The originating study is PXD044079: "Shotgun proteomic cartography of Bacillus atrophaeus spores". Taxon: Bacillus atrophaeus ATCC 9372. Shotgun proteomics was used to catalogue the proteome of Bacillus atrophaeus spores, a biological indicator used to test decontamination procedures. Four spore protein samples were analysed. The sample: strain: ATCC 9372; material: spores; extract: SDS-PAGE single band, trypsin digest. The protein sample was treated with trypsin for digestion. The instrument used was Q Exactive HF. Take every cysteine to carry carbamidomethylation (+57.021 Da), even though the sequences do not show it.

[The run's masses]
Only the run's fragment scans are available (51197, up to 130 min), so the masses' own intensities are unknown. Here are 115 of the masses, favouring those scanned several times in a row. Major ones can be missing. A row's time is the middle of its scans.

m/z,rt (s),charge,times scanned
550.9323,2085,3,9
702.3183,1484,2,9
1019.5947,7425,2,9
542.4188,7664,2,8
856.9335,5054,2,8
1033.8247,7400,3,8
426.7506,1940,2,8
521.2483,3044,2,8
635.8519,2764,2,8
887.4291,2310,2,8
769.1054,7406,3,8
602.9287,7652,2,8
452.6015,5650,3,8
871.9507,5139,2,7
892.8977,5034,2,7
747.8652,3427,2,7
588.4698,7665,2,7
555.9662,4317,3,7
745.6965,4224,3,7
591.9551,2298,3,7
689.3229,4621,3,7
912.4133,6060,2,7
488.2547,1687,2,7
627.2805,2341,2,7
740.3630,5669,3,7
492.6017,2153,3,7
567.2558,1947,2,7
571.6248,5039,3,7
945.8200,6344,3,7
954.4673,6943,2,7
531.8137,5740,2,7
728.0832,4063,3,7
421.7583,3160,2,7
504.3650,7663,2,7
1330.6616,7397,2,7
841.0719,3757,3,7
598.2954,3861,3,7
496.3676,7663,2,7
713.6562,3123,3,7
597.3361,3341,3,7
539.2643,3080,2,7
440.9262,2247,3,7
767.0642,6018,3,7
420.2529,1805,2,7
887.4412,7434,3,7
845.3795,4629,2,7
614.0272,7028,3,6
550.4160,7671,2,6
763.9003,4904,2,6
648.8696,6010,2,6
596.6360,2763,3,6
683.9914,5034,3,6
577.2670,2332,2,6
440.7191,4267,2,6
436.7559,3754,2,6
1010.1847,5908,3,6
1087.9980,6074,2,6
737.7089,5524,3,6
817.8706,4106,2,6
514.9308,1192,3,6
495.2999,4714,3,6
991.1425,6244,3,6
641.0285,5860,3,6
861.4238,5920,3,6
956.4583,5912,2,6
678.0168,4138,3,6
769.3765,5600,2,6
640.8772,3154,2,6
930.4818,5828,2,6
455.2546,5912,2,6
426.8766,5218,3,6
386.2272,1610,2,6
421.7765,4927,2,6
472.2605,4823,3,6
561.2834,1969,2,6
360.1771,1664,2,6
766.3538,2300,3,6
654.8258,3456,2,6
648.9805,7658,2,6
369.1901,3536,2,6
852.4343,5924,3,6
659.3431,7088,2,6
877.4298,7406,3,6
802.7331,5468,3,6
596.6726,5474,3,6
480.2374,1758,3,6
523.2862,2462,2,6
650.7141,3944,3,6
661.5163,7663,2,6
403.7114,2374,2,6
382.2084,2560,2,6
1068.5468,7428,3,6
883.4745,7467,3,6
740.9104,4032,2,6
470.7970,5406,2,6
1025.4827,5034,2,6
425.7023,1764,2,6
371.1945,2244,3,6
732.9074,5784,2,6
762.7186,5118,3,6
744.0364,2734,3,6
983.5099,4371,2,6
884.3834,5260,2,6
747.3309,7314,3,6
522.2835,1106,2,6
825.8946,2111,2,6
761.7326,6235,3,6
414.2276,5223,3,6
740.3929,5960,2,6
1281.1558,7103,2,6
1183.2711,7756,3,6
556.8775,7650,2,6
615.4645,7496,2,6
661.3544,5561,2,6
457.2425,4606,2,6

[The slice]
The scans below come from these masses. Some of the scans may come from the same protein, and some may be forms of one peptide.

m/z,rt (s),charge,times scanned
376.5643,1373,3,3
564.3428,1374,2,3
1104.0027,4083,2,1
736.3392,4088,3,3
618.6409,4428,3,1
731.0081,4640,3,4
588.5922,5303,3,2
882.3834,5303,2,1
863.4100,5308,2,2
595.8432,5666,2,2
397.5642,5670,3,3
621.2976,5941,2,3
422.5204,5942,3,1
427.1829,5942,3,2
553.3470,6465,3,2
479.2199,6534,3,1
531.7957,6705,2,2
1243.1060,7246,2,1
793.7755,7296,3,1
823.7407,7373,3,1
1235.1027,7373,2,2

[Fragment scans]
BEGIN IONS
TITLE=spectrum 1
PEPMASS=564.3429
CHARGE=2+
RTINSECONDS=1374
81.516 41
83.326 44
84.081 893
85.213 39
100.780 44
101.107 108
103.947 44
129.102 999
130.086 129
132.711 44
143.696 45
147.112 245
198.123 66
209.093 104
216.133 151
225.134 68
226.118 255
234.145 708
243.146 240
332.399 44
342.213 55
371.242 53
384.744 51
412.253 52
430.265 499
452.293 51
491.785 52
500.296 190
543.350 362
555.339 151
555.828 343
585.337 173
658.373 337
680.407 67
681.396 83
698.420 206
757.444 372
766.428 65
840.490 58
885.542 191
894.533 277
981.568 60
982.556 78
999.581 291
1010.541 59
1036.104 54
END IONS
Putative peptide: KNKVDLPVSK
Chance of being right: 0.99
Source protein: 3-hydroxyisobutyrate dehydrogenase (BATR1942_02815, A0ABM5LUM6)
Ions assigned:
- 84.081: Imm-K-NH3
- 101.107: a1
- 129.102: y1-H2O
- 130.086: y1-NH3
- 147.112: y1
- 216.133: y2-H2O
- 225.134: b2-H2O
- 226.118: b2-NH3
- 234.145: y2
- 243.146: b2
- 342.213: internal NKV
- 371.242: b3
- 412.253: y4-H2O
- 430.265: y4
- 452.293: b4-H2O
- 491.785: y9-NH3^2+
- 500.296: y9^2+
- 543.350: y5
- 555.339: prec-H2O^2+
- 555.828: prec-NH3^2+
- 585.337: b5
- 658.373: y6
- 680.407: b6-H2O
- 681.396: b6-NH3
- 698.420: b6
- 757.444: y7
- 885.542: y8
- 894.533: b8
- 981.568: b9
- 982.556: y9-NH3
- 999.581: y9

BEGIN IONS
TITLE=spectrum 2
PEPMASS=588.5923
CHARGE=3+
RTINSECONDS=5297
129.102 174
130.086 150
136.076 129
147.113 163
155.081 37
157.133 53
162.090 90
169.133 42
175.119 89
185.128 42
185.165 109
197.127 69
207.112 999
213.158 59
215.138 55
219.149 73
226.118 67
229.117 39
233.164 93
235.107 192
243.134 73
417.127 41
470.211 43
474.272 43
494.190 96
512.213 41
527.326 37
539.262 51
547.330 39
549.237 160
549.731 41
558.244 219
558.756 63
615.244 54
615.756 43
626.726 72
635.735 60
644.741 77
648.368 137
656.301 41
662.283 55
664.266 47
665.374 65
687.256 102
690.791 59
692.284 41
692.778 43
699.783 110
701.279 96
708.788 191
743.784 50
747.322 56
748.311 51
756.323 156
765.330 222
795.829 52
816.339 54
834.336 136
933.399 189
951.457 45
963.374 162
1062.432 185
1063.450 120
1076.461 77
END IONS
Putative peptide: SFIADDHYEPGFSLK with a calcium ion in place of two protons (+37.947 Da) (unlocalised)
Chance of being right: 0.90
Source protein: 3-hydroxyisobutyrate dehydrogenase (BATR1942_02815, A0ABM5LUM6)
Ions assigned:
- 129.102: y1-H2O
- 130.086: y1-NH3
- 136.076: Imm-Y
- 147.113: y1
- 155.081: internal PG
- 157.133: internal IA-CO
- 185.128: internal IA
- 207.112: a2
- 235.107: b2
- 549.237: y9-H2O^2+
- 549.731: y9-NH3^2+
- 558.244: y9^2+
- 615.756: y10^2+
- 626.726: b11-H2O^2+
- 635.735: b11^2+
- 648.368: y6
- 664.266: y11-H2O^2+
- 699.783: y12-H2O^2+
- 708.788: y12^2+
- 743.784: b13-H2O^2+
- 756.323: y13-H2O^2+
- 765.330: y13^2+

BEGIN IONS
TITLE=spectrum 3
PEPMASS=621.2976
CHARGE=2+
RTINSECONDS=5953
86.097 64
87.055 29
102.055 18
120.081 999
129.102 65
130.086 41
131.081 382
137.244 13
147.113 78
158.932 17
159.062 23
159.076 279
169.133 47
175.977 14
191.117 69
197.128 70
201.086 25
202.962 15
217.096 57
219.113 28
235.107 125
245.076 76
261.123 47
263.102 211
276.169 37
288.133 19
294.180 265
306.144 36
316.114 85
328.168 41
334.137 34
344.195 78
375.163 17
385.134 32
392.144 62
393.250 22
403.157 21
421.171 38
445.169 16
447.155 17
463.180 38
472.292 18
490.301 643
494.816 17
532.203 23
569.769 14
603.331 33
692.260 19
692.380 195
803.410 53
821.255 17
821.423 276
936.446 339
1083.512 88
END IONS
Putative peptide: SAFDEAMPVFK
Chance of being right: 0.99
Source protein: 3-hydroxyisobutyrate dehydrogenase (BATR1942_02815, A0ABM5LUM6)
Ions assigned:
- 102.055: Imm-E
- 120.081: Imm-F
- 129.102: y1-H2O
- 130.086: y1-NH3
- 131.081: a2
- 147.113: y1
- 159.076: b2
- 169.133: internal PV-CO
- 191.117: internal AF-CO
- 197.128: internal PV
- 201.086: internal EA
- 219.113: internal AF
- 235.107: internal FD-CO
- 245.076: internal DE
- 263.102: internal FD
- 276.169: y2-H2O
- 288.133: b3-H2O
- 294.180: y2
- 306.144: b3
- 316.114: internal DEA
- 328.168: internal MPV
- 334.137: internal AFD
- 344.195: internal PVF
- 392.144: internal FDE
- 393.250: y3
- 403.157: b4-H2O
- 421.171: b4
- 447.155: internal DEAM
- 463.180: internal AFDE
- 472.292: y4-H2O
- 490.301: y4
- 532.203: b5-H2O
- 692.380: y6
- 803.410: y7-H2O
- 821.423: y7
- 936.446: y8
- 1083.512: y9

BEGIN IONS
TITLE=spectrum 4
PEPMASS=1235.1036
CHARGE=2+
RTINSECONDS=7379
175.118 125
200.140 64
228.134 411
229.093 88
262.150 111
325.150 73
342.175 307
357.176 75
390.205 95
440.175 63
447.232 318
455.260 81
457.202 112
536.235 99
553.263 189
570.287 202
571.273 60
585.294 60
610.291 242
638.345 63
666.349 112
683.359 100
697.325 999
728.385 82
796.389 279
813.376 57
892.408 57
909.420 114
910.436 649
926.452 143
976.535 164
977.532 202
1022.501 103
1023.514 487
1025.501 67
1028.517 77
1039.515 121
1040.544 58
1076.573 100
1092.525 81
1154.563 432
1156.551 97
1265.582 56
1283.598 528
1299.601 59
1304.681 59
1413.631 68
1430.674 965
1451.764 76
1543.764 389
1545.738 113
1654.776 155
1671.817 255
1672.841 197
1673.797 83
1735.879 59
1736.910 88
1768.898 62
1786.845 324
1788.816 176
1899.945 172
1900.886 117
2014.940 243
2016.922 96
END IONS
Putative peptide: INNLDLDQLFEMLNVSYGQSR
Chance of being right: 0.99
Source protein: 3-hydroxyisobutyrate dehydrogenase (BATR1942_02815, A0ABM5LUM6)
Ions assigned:
- 175.118: y1
- 200.140: a2
- 228.134: b2
- 229.093: internal NN
- 262.150: y2
- 325.150: b3-NH3
- 342.175: b3
- 357.176: internal LDQ
- 390.205: y3
- 447.232: y4
- 455.260: b4
- 457.202: internal NNLD
- 553.263: b5-NH3
- 570.287: b5
- 610.291: y5
- 666.349: b6-NH3
- 683.359: b6
- 697.325: y6
- 796.389: y7
- 909.420: b8-NH3
- 910.436: y8
- 926.452: b8
- 1022.501: b9-NH3
- 1023.514: y9
- 1154.563: y10
- 1265.582: y11-H2O
- 1283.598: y11
- 1413.631: y12-NH3
- 1430.674: y12
- 1543.764: y13
- 1654.776: y14-NH3
- 1671.817: y14
- 1673.797: b14
- 1786.845: y15
- 1899.945: y16
- 2014.940: y17

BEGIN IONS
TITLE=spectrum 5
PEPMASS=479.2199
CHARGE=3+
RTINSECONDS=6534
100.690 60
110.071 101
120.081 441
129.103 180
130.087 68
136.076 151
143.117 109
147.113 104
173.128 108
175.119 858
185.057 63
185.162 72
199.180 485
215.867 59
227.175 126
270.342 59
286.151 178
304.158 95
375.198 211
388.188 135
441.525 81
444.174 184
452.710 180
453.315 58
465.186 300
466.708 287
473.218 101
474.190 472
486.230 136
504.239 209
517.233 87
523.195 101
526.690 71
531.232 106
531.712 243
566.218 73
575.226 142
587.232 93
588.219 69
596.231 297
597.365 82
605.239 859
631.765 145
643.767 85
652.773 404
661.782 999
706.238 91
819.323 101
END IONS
Putative peptide: ILFDLYEEAER with a calcium ion in place of two protons (+37.947 Da) (unlocalised)
Chance of being right: 0.90
Source protein: 3-hydroxyisobutyrate dehydrogenase (BATR1942_02815, A0ABM5LUM6)
Ions assigned:
- 120.081: Imm-F
- 136.076: Imm-Y
- 175.119: y1
- 199.180: a2
- 227.175: b2
- 286.151: y2-H2O
- 304.158: y2
- 375.198: y3
- 441.525: y10^3+
- 465.186: y7-H2O^2+
- 473.218: prec-H2O^3+
- 474.190: y7^2+
- 486.230: y4-H2O
- 504.239: y4
- 523.195: y8-NH3^2+
- 596.231: y9-H2O^2+
- 605.239: y9^2+
- 652.773: y10-H2O^2+
- 661.782: y10^2+

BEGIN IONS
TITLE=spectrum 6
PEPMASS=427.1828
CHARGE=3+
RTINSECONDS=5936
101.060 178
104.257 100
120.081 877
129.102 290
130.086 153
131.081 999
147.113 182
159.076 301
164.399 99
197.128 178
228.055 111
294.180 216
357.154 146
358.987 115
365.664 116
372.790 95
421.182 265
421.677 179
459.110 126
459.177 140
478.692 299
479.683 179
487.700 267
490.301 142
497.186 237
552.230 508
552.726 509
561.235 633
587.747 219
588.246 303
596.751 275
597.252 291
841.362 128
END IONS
Against scan 3, the neutral mass is about 37.95 Da heavier. The peaks in common include that scan's b2, y1, y2 and y4.
Putative peptide: SAFDEAMPVFK with a calcium ion in place of two protons (+37.947 Da) (unlocalised)
Chance of being right: 0.90
Source protein: 3-hydroxyisobutyrate dehydrogenase (BATR1942_02815, A0ABM5LUM6)
Ions assigned:
- 120.081: Imm-F
- 129.102: y1-H2O
- 130.086: y1-NH3
- 131.081: a2
- 147.113: y1
- 159.076: b2
- 197.128: y3^2+
- 294.180: y2
- 421.182: prec-H2O^3+
- 478.692: y8-H2O^2+
- 487.700: y8^2+
- 490.301: y4
- 552.230: y9-H2O^2+
- 552.726: y9-NH3^2+
- 561.235: y9^2+
- 587.747: y10-H2O^2+
- 588.246: y10-NH3^2+
- 596.751: y10^2+
- 597.252: y10^2+ 13C

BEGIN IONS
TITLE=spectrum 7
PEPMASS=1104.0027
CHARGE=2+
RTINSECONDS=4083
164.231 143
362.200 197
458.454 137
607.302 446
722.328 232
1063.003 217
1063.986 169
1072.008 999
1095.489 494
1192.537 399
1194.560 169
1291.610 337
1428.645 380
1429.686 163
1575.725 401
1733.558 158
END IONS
Putative peptide: AM(ox)GENIFHVNENIDSGTNTK
Chance of being right: 0.90
Source protein: 3-hydroxyisobutyrate dehydrogenase (BATR1942_02815, A0ABM5LUM6)
Ions assigned:
- 362.200: y3
- 607.302: y6
- 722.328: y7
- 1095.489: prec-NH3^2+
- 1192.537: y11
- 1291.610: y12
- 1428.645: y13
- 1575.725: y14

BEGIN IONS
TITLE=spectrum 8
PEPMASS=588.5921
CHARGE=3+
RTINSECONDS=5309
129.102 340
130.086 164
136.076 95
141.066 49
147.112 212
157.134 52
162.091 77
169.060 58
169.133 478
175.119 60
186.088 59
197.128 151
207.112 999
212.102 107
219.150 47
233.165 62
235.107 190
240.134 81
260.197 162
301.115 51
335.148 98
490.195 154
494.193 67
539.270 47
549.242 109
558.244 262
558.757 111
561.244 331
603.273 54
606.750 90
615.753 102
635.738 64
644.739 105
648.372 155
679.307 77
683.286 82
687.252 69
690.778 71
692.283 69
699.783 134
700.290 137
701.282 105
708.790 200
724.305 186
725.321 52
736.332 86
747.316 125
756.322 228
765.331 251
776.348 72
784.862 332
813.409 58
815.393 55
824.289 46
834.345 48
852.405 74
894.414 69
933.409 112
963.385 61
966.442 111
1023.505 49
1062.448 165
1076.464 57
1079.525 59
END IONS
The same precursor as scan 2 and at about the same time. A modification may sit on another residue here, which would move the fragments between the two sites. Shared peaks include scan 2's b2, b11^2+, y1, y6, y10^2+, y12^2+ and y13^2+.
Putative peptide: SFIADDHYEPGFSLK with a calcium ion in place of two protons (+37.947 Da); the site is not settled
Chance of being right: 0.90
Source protein: 3-hydroxyisobutyrate dehydrogenase (BATR1942_02815, A0ABM5LUM6)
Ions assigned:
- 129.102: y1-H2O
- 130.086: y1-NH3
- 136.076: Imm-Y
- 147.112: y1
- 207.112: a2
- 235.107: b2
- 260.197: y2
- 539.270: y9^2+
- 606.750: y10-H2O^2+
- 615.753: y10^2+
- 635.738: b11^2+
- 648.372: y6
- 699.783: y12-H2O^2+
- 700.290: y12-H2O^2+ 13C
- 708.790: y12^2+
- 756.322: y13-H2O^2+
- 765.331: y13^2+
- 824.289: b7

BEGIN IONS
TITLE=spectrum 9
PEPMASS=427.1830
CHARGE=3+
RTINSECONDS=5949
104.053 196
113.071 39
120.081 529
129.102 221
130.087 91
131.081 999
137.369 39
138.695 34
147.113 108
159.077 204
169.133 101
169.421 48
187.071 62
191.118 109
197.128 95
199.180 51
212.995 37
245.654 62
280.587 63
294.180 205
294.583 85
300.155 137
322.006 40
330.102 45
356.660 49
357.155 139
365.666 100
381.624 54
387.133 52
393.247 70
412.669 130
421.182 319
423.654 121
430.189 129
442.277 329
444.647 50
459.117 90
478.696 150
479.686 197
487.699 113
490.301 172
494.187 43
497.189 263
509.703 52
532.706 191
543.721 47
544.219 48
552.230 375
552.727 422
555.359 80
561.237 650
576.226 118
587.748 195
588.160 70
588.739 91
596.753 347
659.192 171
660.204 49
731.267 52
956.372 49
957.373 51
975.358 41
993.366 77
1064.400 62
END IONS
Same precursor as scan 6 and at about the same time. A modification may sit on another residue here, which would move the fragments between the two sites. The peaks in common include scan 6's b2, y1, y2, y3^2+, y4, y8^2+, y9^2+ and y10^2+.
Putative peptide: SAFDEAMPVFK with a calcium ion in place of two protons (+37.947 Da) (unlocalised)
Chance of being right: 0.90
Source protein: 3-hydroxyisobutyrate dehydrogenase (BATR1942_02815, A0ABM5LUM6)
Ions assigned:
- 104.053: Imm-M
- 120.081: Imm-F
- 129.102: y1-H2O
- 130.087: y1-NH3
- 131.081: a2
- 147.113: y1
- 159.077: b2
- 197.128: y3^2+
- 245.654: y4^2+
- 294.180: y2
- 393.247: y3
- 421.182: prec-H2O^3+
- 430.189: y7^2+
- 478.696: y8-H2O^2+
- 487.699: y8^2+
- 490.301: y4
- 552.230: y9-H2O^2+
- 552.727: y9-NH3^2+
- 561.237: y9^2+
- 587.748: y10-H2O^2+
- 588.160: b5
- 596.753: y10^2+
- 659.192: b6
- 956.372: y8-H2O
- 957.373: y8-NH3

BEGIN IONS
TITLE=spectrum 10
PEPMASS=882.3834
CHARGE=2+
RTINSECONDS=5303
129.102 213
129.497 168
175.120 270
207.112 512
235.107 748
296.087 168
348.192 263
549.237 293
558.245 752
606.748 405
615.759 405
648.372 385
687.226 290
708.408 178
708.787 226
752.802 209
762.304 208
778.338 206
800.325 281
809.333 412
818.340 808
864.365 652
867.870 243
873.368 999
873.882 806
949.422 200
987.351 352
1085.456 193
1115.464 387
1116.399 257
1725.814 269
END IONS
Putative peptide: unassigned

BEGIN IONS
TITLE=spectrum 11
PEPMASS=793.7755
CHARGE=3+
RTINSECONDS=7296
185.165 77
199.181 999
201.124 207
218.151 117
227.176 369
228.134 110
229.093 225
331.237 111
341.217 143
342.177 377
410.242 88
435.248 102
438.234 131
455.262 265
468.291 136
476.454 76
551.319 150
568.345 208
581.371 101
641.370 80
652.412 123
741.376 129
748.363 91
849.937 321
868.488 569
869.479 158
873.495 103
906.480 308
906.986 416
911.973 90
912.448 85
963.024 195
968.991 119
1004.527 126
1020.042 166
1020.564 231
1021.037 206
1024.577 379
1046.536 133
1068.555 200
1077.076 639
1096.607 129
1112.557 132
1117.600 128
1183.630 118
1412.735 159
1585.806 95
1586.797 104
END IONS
Putative peptide: unassigned

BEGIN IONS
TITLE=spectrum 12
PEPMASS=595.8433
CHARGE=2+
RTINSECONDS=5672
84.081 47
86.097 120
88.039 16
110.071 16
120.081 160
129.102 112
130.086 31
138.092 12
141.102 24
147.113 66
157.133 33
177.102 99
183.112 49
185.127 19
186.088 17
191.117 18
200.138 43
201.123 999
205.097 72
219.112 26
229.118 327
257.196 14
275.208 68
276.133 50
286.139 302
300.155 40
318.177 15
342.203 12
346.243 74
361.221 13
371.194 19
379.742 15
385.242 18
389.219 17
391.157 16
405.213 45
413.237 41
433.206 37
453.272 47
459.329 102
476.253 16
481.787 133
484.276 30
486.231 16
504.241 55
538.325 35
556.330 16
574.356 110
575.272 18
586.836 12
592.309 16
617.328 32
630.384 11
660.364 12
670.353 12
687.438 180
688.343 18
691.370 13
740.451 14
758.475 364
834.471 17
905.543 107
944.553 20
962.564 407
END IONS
Putative peptide: DLGFALDLAKK
Chance of being right: 0.99
Source protein: 3-hydroxyisobutyrate dehydrogenase (BATR1942_02815, A0ABM5LUM6)
Ions assigned:
- 84.081: Imm-K-NH3
- 86.097: Imm-L/I
- 88.039: a1
- 120.081: Imm-F
- 129.102: y1-H2O
- 130.086: y1-NH3
- 147.113: y1
- 157.133: internal AL-CO
- 177.102: internal GF-CO
- 185.127: internal AL
- 191.117: internal FA-CO
- 200.138: internal AK
- 201.123: a2
- 205.097: internal GF
- 219.112: internal FA
- 229.118: b2
- 257.196: y2-H2O
- 275.208: y2
- 276.133: internal GFA
- 286.139: b3
- 300.155: internal ALD
- 342.203: internal LDL
- 346.243: y3
- 379.742: y7^2+
- 389.219: internal LGFA
- 405.213: a4
- 413.237: internal ALDL
- 433.206: b4
- 453.272: y8^2+
- 459.329: y4
- 481.787: y9^2+
- 486.231: b5-H2O
- 504.241: b5
- 538.325: y10^2+
- 574.356: y5
- 586.836: prec-H2O^2+
- 617.328: b6
- 687.438: y6
- 758.475: y7
- 905.543: y8
- 944.553: y9-H2O
- 962.564: y9

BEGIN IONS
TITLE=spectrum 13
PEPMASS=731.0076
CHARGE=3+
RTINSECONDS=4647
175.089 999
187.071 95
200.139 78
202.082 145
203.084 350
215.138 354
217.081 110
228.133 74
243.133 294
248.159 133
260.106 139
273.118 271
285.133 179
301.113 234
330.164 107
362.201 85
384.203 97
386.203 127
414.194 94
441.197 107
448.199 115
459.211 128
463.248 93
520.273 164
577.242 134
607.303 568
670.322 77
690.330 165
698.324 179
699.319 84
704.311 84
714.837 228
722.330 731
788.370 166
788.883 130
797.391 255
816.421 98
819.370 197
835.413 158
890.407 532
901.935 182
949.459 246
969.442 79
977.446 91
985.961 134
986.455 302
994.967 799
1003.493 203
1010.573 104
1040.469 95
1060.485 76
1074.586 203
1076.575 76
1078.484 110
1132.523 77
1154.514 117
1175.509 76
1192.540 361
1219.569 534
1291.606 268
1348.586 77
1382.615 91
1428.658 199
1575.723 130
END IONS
Compared with scan 7, the neutral mass is about 15.99 Da lighter. The peaks in common include scan 7's y3, y6, y7, y11, y12, y13 and y14.
Putative peptide: AMGENIFHVNENIDSGTNTK
Chance of being right: 0.99
Source protein: 3-hydroxyisobutyrate dehydrogenase (BATR1942_02815, A0ABM5LUM6)
Ions assigned:
- 175.089: a2
- 187.071: internal GE
- 200.139: internal NI-CO
- 203.084: b2
- 228.133: internal NI
- 248.159: y2
- 260.106: b3
- 273.118: internal GTN
- 285.133: internal FH
- 301.113: internal GEN
- 362.201: y3
- 384.203: internal FHV
- 414.194: internal GENI
- 463.248: y4
- 520.273: y5
- 607.303: y6
- 704.311: y7-H2O
- 714.837: y13^2+
- 722.330: y7
- 788.370: y14^2+
- 835.413: y8
- 901.935: y16^2+
- 949.459: y9
- 985.961: y18-H2O^2+
- 986.455: y18-NH3^2+
- 994.967: y18^2+
- 1060.485: y19^2+
- 1175.509: y11-NH3
- 1192.540: y11
- 1291.606: y12
- 1428.658: y13
- 1575.723: y14

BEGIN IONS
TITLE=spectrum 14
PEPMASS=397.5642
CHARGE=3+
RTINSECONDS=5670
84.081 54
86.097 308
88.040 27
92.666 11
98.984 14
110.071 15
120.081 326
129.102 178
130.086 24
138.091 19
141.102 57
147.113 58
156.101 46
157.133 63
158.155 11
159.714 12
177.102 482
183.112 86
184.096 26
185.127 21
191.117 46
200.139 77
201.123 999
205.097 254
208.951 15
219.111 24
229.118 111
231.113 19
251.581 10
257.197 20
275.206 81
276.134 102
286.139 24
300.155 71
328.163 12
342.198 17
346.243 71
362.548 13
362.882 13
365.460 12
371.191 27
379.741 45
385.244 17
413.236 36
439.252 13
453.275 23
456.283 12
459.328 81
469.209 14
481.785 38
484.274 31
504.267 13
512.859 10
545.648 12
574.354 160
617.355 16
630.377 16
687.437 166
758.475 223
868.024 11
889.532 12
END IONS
The same neutral mass as scan 12, at another charge and at about the same time. Shared peaks include that scan's y3, y4, y5, y6, y7, y7^2+, y8^2+ and y9^2+.
Putative peptide: DLGFALDLAKK
Chance of being right: 0.99
Source protein: 3-hydroxyisobutyrate dehydrogenase (BATR1942_02815, A0ABM5LUM6)
Ions assigned:
- 84.081: Imm-K-NH3
- 86.097: Imm-L/I
- 88.040: a1
- 120.081: Imm-F
- 129.102: y1-H2O
- 130.086: y1-NH3
- 147.113: y1
- 157.133: internal AL-CO
- 177.102: internal GF-CO
- 185.127: internal AL
- 191.117: internal FA-CO
- 200.139: internal AK
- 201.123: a2
- 205.097: internal GF
- 219.111: internal FA
- 229.118: b2
- 257.197: y2-H2O
- 275.206: y2
- 276.134: internal GFA
- 286.139: b3
- 300.155: internal ALD
- 346.243: y3
- 379.741: y7^2+
- 413.236: internal ALDL
- 453.275: y8^2+
- 459.328: y4
- 481.785: y9^2+
- 574.354: y5
- 687.437: y6
- 758.475: y7

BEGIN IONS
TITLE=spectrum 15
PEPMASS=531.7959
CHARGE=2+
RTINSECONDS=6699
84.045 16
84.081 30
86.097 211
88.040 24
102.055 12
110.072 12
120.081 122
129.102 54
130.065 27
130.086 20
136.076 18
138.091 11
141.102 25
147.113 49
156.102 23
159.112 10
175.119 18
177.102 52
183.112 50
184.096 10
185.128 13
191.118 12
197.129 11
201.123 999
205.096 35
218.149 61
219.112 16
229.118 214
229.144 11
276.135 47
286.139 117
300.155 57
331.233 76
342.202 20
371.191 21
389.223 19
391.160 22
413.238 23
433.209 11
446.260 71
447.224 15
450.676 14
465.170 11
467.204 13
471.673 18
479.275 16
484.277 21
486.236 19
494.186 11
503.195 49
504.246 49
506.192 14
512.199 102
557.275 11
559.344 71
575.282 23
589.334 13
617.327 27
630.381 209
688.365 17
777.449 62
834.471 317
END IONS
Relative to scan 14, this peptide measures about 128.09 Da lighter. Recurring here: that scan's b2, b3 and y1. Shifted by that mass: that scan's y3 to 218.149 (y2 here), y4 to 331.233 (y3 here), y5 to 446.260 (y4 here), y6 to 559.344 (y5 here), y7 to 630.381 (y6 here).
Putative peptide: DLGFALDLAK
Chance of being right: 0.99
Source protein: 3-hydroxyisobutyrate dehydrogenase (BATR1942_02815, A0ABM5LUM6)
Ions assigned:
- 84.081: Imm-K-NH3
- 86.097: Imm-L/I
- 88.040: a1
- 120.081: Imm-F
- 129.102: y1-H2O
- 130.086: y1-NH3
- 147.113: y1
- 177.102: internal GF-CO
- 185.128: internal AL
- 191.118: internal FA-CO
- 201.123: a2
- 205.096: internal GF
- 218.149: y2
- 219.112: internal FA
- 229.118: b2
- 276.135: internal GFA
- 286.139: b3
- 300.155: internal ALD
- 331.233: y3
- 342.202: internal LDL
- 413.238: internal ALDL
- 433.209: b4
- 446.260: y4
- 447.224: internal FALD
- 486.236: b5-H2O
- 504.246: b5
- 559.344: y5
- 589.334: a6
- 617.327: b6
- 630.381: y6
- 777.449: y7
- 834.471: y8

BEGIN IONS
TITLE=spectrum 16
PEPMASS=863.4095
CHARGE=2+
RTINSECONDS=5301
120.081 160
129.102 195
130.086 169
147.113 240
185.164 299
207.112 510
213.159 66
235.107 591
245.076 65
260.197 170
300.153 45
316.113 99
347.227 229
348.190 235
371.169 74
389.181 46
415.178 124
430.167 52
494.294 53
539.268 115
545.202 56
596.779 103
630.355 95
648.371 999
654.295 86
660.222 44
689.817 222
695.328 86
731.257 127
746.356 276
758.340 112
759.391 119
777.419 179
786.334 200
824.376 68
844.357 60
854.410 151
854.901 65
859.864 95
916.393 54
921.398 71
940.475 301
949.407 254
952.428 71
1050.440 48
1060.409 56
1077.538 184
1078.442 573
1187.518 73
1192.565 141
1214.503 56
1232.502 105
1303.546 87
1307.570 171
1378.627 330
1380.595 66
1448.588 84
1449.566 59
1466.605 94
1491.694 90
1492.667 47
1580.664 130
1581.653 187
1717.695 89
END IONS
Relative to scan 8, the neutral mass is about 37.95 Da lighter. Shared peaks include that scan's b2, y1, y2, y6 and y9^2+. Moved by the same mass, divided by the ion's charge: that scan's b7 to 786.334, y10^2+ to 596.779, y12^2+ to 689.817, y13^2+ to 746.356.
Putative peptide: SFIADDHYEPGFSLK
Chance of being right: 0.99
Source protein: 3-hydroxyisobutyrate dehydrogenase (BATR1942_02815, A0ABM5LUM6)
Ions assigned:
- 120.081: Imm-F
- 129.102: y1-H2O
- 130.086: y1-NH3
- 147.113: y1
- 207.112: a2
- 235.107: b2
- 260.197: y2
- 300.153: internal IAD
- 347.227: y3
- 348.190: b3
- 389.181: internal PGFS
- 415.178: internal IADD
- 494.294: y4
- 539.268: y9^2+
- 596.779: y10^2+
- 630.355: y6-H2O
- 648.371: y6
- 654.295: y11^2+
- 689.817: y12^2+
- 746.356: y13^2+
- 758.340: a7
- 759.391: y7-H2O
- 777.419: y7
- 786.334: b7
- 854.410: prec-H2O^2+
- 854.901: prec-NH3^2+
- 940.475: y8
- 949.407: b8
- 1077.538: y9
- 1078.442: b9
- 1192.565: y10
- 1214.503: b11-H2O
- 1232.502: b11
- 1307.570: y11
- 1378.627: y12
- 1448.588: b13-H2O
- 1466.605: b13
- 1491.694: y13
Apparently also in the isolation window: IVDEAVQIHGGYGYMQEYEVER (3+, m/z 862.40): b2 213.159, y5 695.328, y6 824.376, y7 952.428, y13 1580.664

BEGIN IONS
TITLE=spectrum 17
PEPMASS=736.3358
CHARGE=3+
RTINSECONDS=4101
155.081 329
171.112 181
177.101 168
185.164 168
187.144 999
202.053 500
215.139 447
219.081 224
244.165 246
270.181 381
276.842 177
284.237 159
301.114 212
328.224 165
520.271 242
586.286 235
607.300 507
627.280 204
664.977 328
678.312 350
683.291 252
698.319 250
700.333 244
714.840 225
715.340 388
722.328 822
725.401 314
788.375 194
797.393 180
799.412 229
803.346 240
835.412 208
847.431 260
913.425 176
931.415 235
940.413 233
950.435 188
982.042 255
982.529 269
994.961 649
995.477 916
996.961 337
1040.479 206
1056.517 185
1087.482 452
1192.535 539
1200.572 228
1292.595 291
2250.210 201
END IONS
Same neutral mass as scan 7, in a different charge state and at about the same time. Recurring here: that scan's y6, y7 and y11.
Putative peptide: AM(ox)GENIFHVNENIDSGTNTK
Chance of being right: 0.90
Source protein: 3-hydroxyisobutyrate dehydrogenase (BATR1942_02815, A0ABM5LUM6)
Ions assigned:
- 155.081: b2-CH4SO
- 219.081: b2
- 301.114: internal GEN
- 520.271: y5
- 607.300: y6
- 714.840: y13^2+
- 715.340: b7-CH4SO
- 722.328: y7
- 788.375: y14^2+
- 835.412: y8
- 994.961: y18^2+
- 1192.535: y11

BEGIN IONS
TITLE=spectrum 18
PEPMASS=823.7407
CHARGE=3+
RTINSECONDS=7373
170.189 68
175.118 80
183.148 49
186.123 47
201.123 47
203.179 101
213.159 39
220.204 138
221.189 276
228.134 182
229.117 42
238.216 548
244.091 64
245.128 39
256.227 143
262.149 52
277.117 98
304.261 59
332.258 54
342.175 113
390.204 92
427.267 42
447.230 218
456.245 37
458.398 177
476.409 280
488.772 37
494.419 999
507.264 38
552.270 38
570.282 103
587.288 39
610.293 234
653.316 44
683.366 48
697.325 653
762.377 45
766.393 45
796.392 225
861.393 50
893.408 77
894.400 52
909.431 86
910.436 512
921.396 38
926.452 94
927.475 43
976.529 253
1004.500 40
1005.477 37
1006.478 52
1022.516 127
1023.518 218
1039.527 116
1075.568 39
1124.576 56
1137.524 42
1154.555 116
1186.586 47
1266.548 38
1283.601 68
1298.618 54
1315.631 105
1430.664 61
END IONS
The same neutral mass as scan 4, at another charge and at about the same time. Recurring here: that scan's y5, y6, y7, y8, y9, y10, y11 and y12.
Putative peptide: INNLDLDQLFEMLNVSYGQSR
Chance of being right: 0.99
Source protein: 3-hydroxyisobutyrate dehydrogenase (BATR1942_02815, A0ABM5LUM6)
Ions assigned:
- 175.118: y1
- 201.123: internal LD-CO
- 228.134: b2
- 229.117: internal LD
- 244.091: internal DQ
- 245.128: y2-NH3
- 262.149: y2
- 277.117: internal FE
- 342.175: b3
- 390.204: y3
- 447.230: y4
- 456.245: internal NLDL
- 552.270: b5-H2O
- 570.282: b5
- 610.293: y5
- 683.366: b6
- 697.325: y6
- 796.392: y7
- 893.408: y8-NH3
- 909.431: b8-NH3
- 910.436: y8
- 926.452: b8
- 1006.478: y9-NH3
- 1022.516: b9-NH3
- 1023.518: y9
- 1039.527: b9
- 1137.524: y10-NH3
- 1154.555: y10
- 1186.586: b10
- 1266.548: y11-NH3
- 1283.601: y11
- 1298.618: b11-NH3
- 1315.631: b11
- 1430.664: y12

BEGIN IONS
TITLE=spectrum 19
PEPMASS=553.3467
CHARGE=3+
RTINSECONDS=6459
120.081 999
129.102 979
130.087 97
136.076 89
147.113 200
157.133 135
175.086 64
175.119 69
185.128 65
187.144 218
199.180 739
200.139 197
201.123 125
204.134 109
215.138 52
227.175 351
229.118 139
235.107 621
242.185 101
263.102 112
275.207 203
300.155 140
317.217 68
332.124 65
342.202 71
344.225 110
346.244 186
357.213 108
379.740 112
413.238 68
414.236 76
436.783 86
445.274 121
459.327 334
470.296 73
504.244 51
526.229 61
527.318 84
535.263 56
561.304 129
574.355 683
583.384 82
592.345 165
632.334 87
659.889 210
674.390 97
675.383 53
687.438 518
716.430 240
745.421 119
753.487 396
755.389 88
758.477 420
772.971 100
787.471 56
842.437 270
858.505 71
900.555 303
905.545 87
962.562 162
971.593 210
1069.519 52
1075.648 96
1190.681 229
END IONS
Relative to scan 12, this peptide measures about 467.35 Da heavier. Recurring here: that scan's y3, y4, y5, y6, y7, y7^2+, y8 and y9. Shifted by that mass: that scan's b3 to 753.487 (b7 here), b4 to 900.555 (b8 here), b5 to 971.593 (b9 here).
Putative peptide: LLLKDLGFALDLAKK
Chance of being right: 0.99
Source protein: 3-hydroxyisobutyrate dehydrogenase (BATR1942_02815, A0ABM5LUM6)
Ions assigned:
- 120.081: Imm-F
- 129.102: y1-H2O
- 130.087: y1-NH3
- 147.113: y1
- 157.133: internal AL-CO
- 185.128: internal AL
- 199.180: a2
- 200.139: internal AK
- 201.123: internal DL-CO
- 227.175: b2
- 229.118: internal DL
- 242.185: internal LK
- 275.207: y2
- 300.155: internal ALD
- 342.202: internal LDL
- 344.225: y6^2+
- 346.244: y3
- 357.213: internal LKD
- 379.740: y7^2+
- 413.238: internal ALDL
- 414.236: internal KDLG
- 459.327: y4
- 470.296: internal LLKD
- 574.355: y5
- 583.384: b5
- 659.889: y12^2+
- 687.438: y6
- 716.430: y13^2+
- 753.487: b7
- 758.477: y7
- 772.971: y14^2+
- 900.555: b8
- 905.545: y8
- 962.562: y9
- 971.593: b9
- 1075.648: y10
- 1190.681: y11

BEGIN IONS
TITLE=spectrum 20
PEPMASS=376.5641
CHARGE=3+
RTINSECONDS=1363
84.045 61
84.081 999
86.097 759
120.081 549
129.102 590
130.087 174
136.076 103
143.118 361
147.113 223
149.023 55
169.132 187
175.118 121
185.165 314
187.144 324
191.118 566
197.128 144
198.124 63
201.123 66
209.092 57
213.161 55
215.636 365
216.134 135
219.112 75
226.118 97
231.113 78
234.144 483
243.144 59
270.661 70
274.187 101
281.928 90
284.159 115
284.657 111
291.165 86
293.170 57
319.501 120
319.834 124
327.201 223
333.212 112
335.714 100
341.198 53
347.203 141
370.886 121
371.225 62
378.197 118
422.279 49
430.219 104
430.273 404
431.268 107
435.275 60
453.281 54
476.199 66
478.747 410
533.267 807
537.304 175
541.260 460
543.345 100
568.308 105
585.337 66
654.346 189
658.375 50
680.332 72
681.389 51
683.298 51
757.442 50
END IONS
Same neutral mass as scan 1, in a different charge state and at about the same time. Recurring here: that scan's b2, b5, y1, y2, y5, y6 and y7.
Putative peptide: KNKVDLPVSK
Chance of being right: 0.99
Source protein: 3-hydroxyisobutyrate dehydrogenase (BATR1942_02815, A0ABM5LUM6)
Ions assigned:
- 84.081: Imm-K-NH3
- 86.097: Imm-L/I
- 129.102: y1-H2O
- 130.087: y1-NH3
- 147.113: y1
- 215.636: y4^2+
- 216.134: y2-H2O
- 226.118: b2-NH3
- 234.144: y2
- 243.144: b2
- 284.159: internal PVS
- 284.657: b5-NH3^2+
- 293.170: b5^2+
- 333.212: y3
- 341.198: b6-NH3^2+
- 370.886: prec-NH3^3+
- 453.281: b4-NH3
- 543.345: y5
- 568.308: b5-NH3
- 585.337: b5
- 658.375: y6
- 681.389: b6-NH3
- 757.442: y7

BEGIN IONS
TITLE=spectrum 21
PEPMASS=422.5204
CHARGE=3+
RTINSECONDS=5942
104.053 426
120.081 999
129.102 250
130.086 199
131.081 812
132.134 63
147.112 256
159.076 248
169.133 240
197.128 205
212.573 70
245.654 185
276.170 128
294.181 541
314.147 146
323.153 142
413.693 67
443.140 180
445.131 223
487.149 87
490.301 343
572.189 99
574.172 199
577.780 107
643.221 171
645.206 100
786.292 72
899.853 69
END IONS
Against scan 3, the neutral mass is about 23.96 Da heavier. Shared peaks include scan 3's b2, y1, y2 and y4. Moved by the same mass: that scan's b4 to 445.131.
Putative peptide: SAFDEAMPVFK and an aluminium ion in place of three protons (+23.958 Da), position not fixed by the fragments
Chance of being right: 0.90
Source protein: 3-hydroxyisobutyrate dehydrogenase (BATR1942_02815, A0ABM5LUM6)
Ions assigned:
- 104.053: Imm-M
- 120.081: Imm-F
- 129.102: y1-H2O
- 130.086: y1-NH3
- 131.081: a2
- 147.112: y1
- 159.076: b2
- 197.128: y3^2+
- 245.654: y4^2+
- 276.170: y2-H2O
- 294.181: y2
- 445.131: b4
- 490.301: y4
- 574.172: b5
- 645.206: b6

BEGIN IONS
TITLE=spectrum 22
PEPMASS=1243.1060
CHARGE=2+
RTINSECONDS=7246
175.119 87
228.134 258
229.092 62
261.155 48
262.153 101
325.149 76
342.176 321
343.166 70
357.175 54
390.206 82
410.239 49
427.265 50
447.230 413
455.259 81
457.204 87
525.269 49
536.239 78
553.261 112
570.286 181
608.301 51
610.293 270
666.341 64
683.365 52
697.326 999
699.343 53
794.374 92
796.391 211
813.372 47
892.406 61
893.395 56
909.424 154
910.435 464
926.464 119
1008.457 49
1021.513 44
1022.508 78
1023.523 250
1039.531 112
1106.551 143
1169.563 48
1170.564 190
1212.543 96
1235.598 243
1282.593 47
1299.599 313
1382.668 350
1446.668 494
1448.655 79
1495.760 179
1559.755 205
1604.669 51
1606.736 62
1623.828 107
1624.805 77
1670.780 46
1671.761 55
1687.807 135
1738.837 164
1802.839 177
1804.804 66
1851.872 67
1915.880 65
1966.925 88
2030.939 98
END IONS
Compared with scan 18, the neutral mass is about 16.00 Da heavier. Recurring here: scan 18's y2, y3, y4, y5, y6, y7, y8 and y9. Moved by the same mass: scan 18's y10 to 1170.564, y11 to 1299.599, y12 to 1446.668.
Putative peptide: INNLDLDQLFEM(ox)LNVSYGQSR
Chance of being right: 0.99
Source protein: 3-hydroxyisobutyrate dehydrogenase (BATR1942_02815, A0ABM5LUM6)
Ions assigned:
- 175.119: y1
- 228.134: b2
- 229.092: internal NN
- 262.153: y2
- 325.149: b3-NH3
- 342.176: b3
- 357.175: internal LDQ
- 390.206: y3
- 427.265: a4
- 447.230: y4
- 455.259: b4
- 457.204: internal NNLD
- 553.261: b5-NH3
- 570.286: b5
- 610.293: y5
- 666.341: b6-NH3
- 683.365: b6
- 697.326: y6
- 796.391: y7
- 893.395: y8-NH3
- 909.424: b8-NH3
- 910.435: y8
- 926.464: b8
- 1021.513: b9-H2O
- 1022.508: b9-NH3
- 1023.523: y9
- 1039.531: b9
- 1106.551: y10-CH4SO
- 1169.563: b10-NH3
- 1170.564: y10
- 1235.598: y11-CH4SO
- 1282.593: y11-NH3
- 1299.599: y11
- 1382.668: y12-CH4SO
- 1446.668: y12
- 1495.760: y13-CH4SO
- 1559.755: y13
- 1670.780: y14-NH3
- 1687.807: y14
- 1738.837: y15-CH4SO
- 1802.839: y15
- 2030.939: y17
Apparently also in the isolation window: QAELVVKEEGTVEEGNTVVLDFEGFVDGEAFEGGK (3+, m/z 1243.27): y3 261.155, y6 608.301, y10 1008.457, y12 1212.543

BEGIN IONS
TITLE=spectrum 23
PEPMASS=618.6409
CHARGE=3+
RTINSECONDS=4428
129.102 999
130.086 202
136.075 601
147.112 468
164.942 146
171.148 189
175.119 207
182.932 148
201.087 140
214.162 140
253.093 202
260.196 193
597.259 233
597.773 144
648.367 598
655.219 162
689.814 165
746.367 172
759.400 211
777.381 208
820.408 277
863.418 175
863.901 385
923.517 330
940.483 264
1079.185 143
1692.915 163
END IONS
Relative to scan 16, this peptide measures about 128.10 Da heavier. Recurring here: that scan's y1, y2, y6, y8, y12^2+ and y13^2+.
Putative peptide: KSFIADDHYEPGFSLK
Chance of being right: 0.99
Source protein: 3-hydroxyisobutyrate dehydrogenase (BATR1942_02815, A0ABM5LUM6)
Ions assigned:
- 129.102: y1-H2O
- 130.086: y1-NH3
- 136.075: Imm-Y
- 147.112: y1
- 253.093: internal DH
- 260.196: y2
- 648.367: y6
- 689.814: y12^2+
- 746.367: y13^2+
- 759.400: y7-H2O
- 777.381: b7
- 863.418: y15^2+
- 940.483: y8

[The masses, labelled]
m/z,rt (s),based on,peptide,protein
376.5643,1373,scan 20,KNKVDLPVSK,3-hydroxyisobutyrate dehydrogenase (A0ABM5LUM6)
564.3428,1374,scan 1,KNKVDLPVSK,3-hydroxyisobutyrate dehydrogenase (A0ABM5LUM6)
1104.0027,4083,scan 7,AM(ox)GENIFHVNENIDSGTNTK,3-hydroxyisobutyrate dehydrogenase (A0ABM5LUM6)
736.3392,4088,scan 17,AM(ox)GENIFHVNENIDSGTNTK,3-hydroxyisobutyrate dehydrogenase (A0ABM5LUM6)
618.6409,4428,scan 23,KSFIADDHYEPGFSLK,3-hydroxyisobutyrate dehydrogenase (A0ABM5LUM6)
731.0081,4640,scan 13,AMGENIFHVNENIDSGTNTK,3-hydroxyisobutyrate dehydrogenase (A0ABM5LUM6)
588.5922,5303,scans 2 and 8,SFIADDHYEPGFSLK + a calcium ion in place of two protons (+37.947 Da) (site open),3-hydroxyisobutyrate dehydrogenase (A0ABM5LUM6)
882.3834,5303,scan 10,unknown,-
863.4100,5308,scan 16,SFIADDHYEPGFSLK,3-hydroxyisobutyrate dehydrogenase (A0ABM5LUM6)
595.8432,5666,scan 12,DLGFALDLAKK,3-hydroxyisobutyrate dehydrogenase (A0ABM5LUM6)
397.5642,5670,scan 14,DLGFALDLAKK,3-hydroxyisobutyrate dehydrogenase (A0ABM5LUM6)
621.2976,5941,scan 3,SAFDEAMPVFK,3-hydroxyisobutyrate dehydrogenase (A0ABM5LUM6)
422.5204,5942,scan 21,SAFDEAMPVFK with an aluminium ion in place of three protons (+23.958 Da); the site is not settled,3-hydroxyisobutyrate dehydrogenase (A0ABM5LUM6)
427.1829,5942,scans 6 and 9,"SAFDEAMPVFK plus a calcium ion in place of two protons (+37.947 Da), site not determined",3-hydroxyisobutyrate dehydrogenase (A0ABM5LUM6)
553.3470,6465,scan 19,LLLKDLGFALDLAKK,3-hydroxyisobutyrate dehydrogenase (A0ABM5LUM6)
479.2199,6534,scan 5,ILFDLYEEAER + a calcium ion in place of two protons (+37.947 Da) (site open),3-hydroxyisobutyrate dehydrogenase (A0ABM5LUM6)
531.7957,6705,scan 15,DLGFALDLAK,3-hydroxyisobutyrate dehydrogenase (A0ABM5LUM6)
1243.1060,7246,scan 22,INNLDLDQLFEM(ox)LNVSYGQSR,3-hydroxyisobutyrate dehydrogenase (A0ABM5LUM6)
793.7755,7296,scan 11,unknown,-
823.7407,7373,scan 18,INNLDLDQLFEMLNVSYGQSR,3-hydroxyisobutyrate dehydrogenase (A0ABM5LUM6)
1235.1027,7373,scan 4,INNLDLDQLFEMLNVSYGQSR,3-hydroxyisobutyrate dehydrogenase (A0ABM5LUM6)

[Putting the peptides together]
- Scans 1, 2, 3, 4, 5, 6, 7, 8, 9, 12, 13, 14, 15, 16, 17, 18, 19, 20, 21, 22 and 23: 10 peptides of 3-hydroxyisobutyrate dehydrogenase (BATR1942_02815, A0ABM5LUM6). These scans cover residues 142-172, 195-215 and 222-272 of its 294 residues.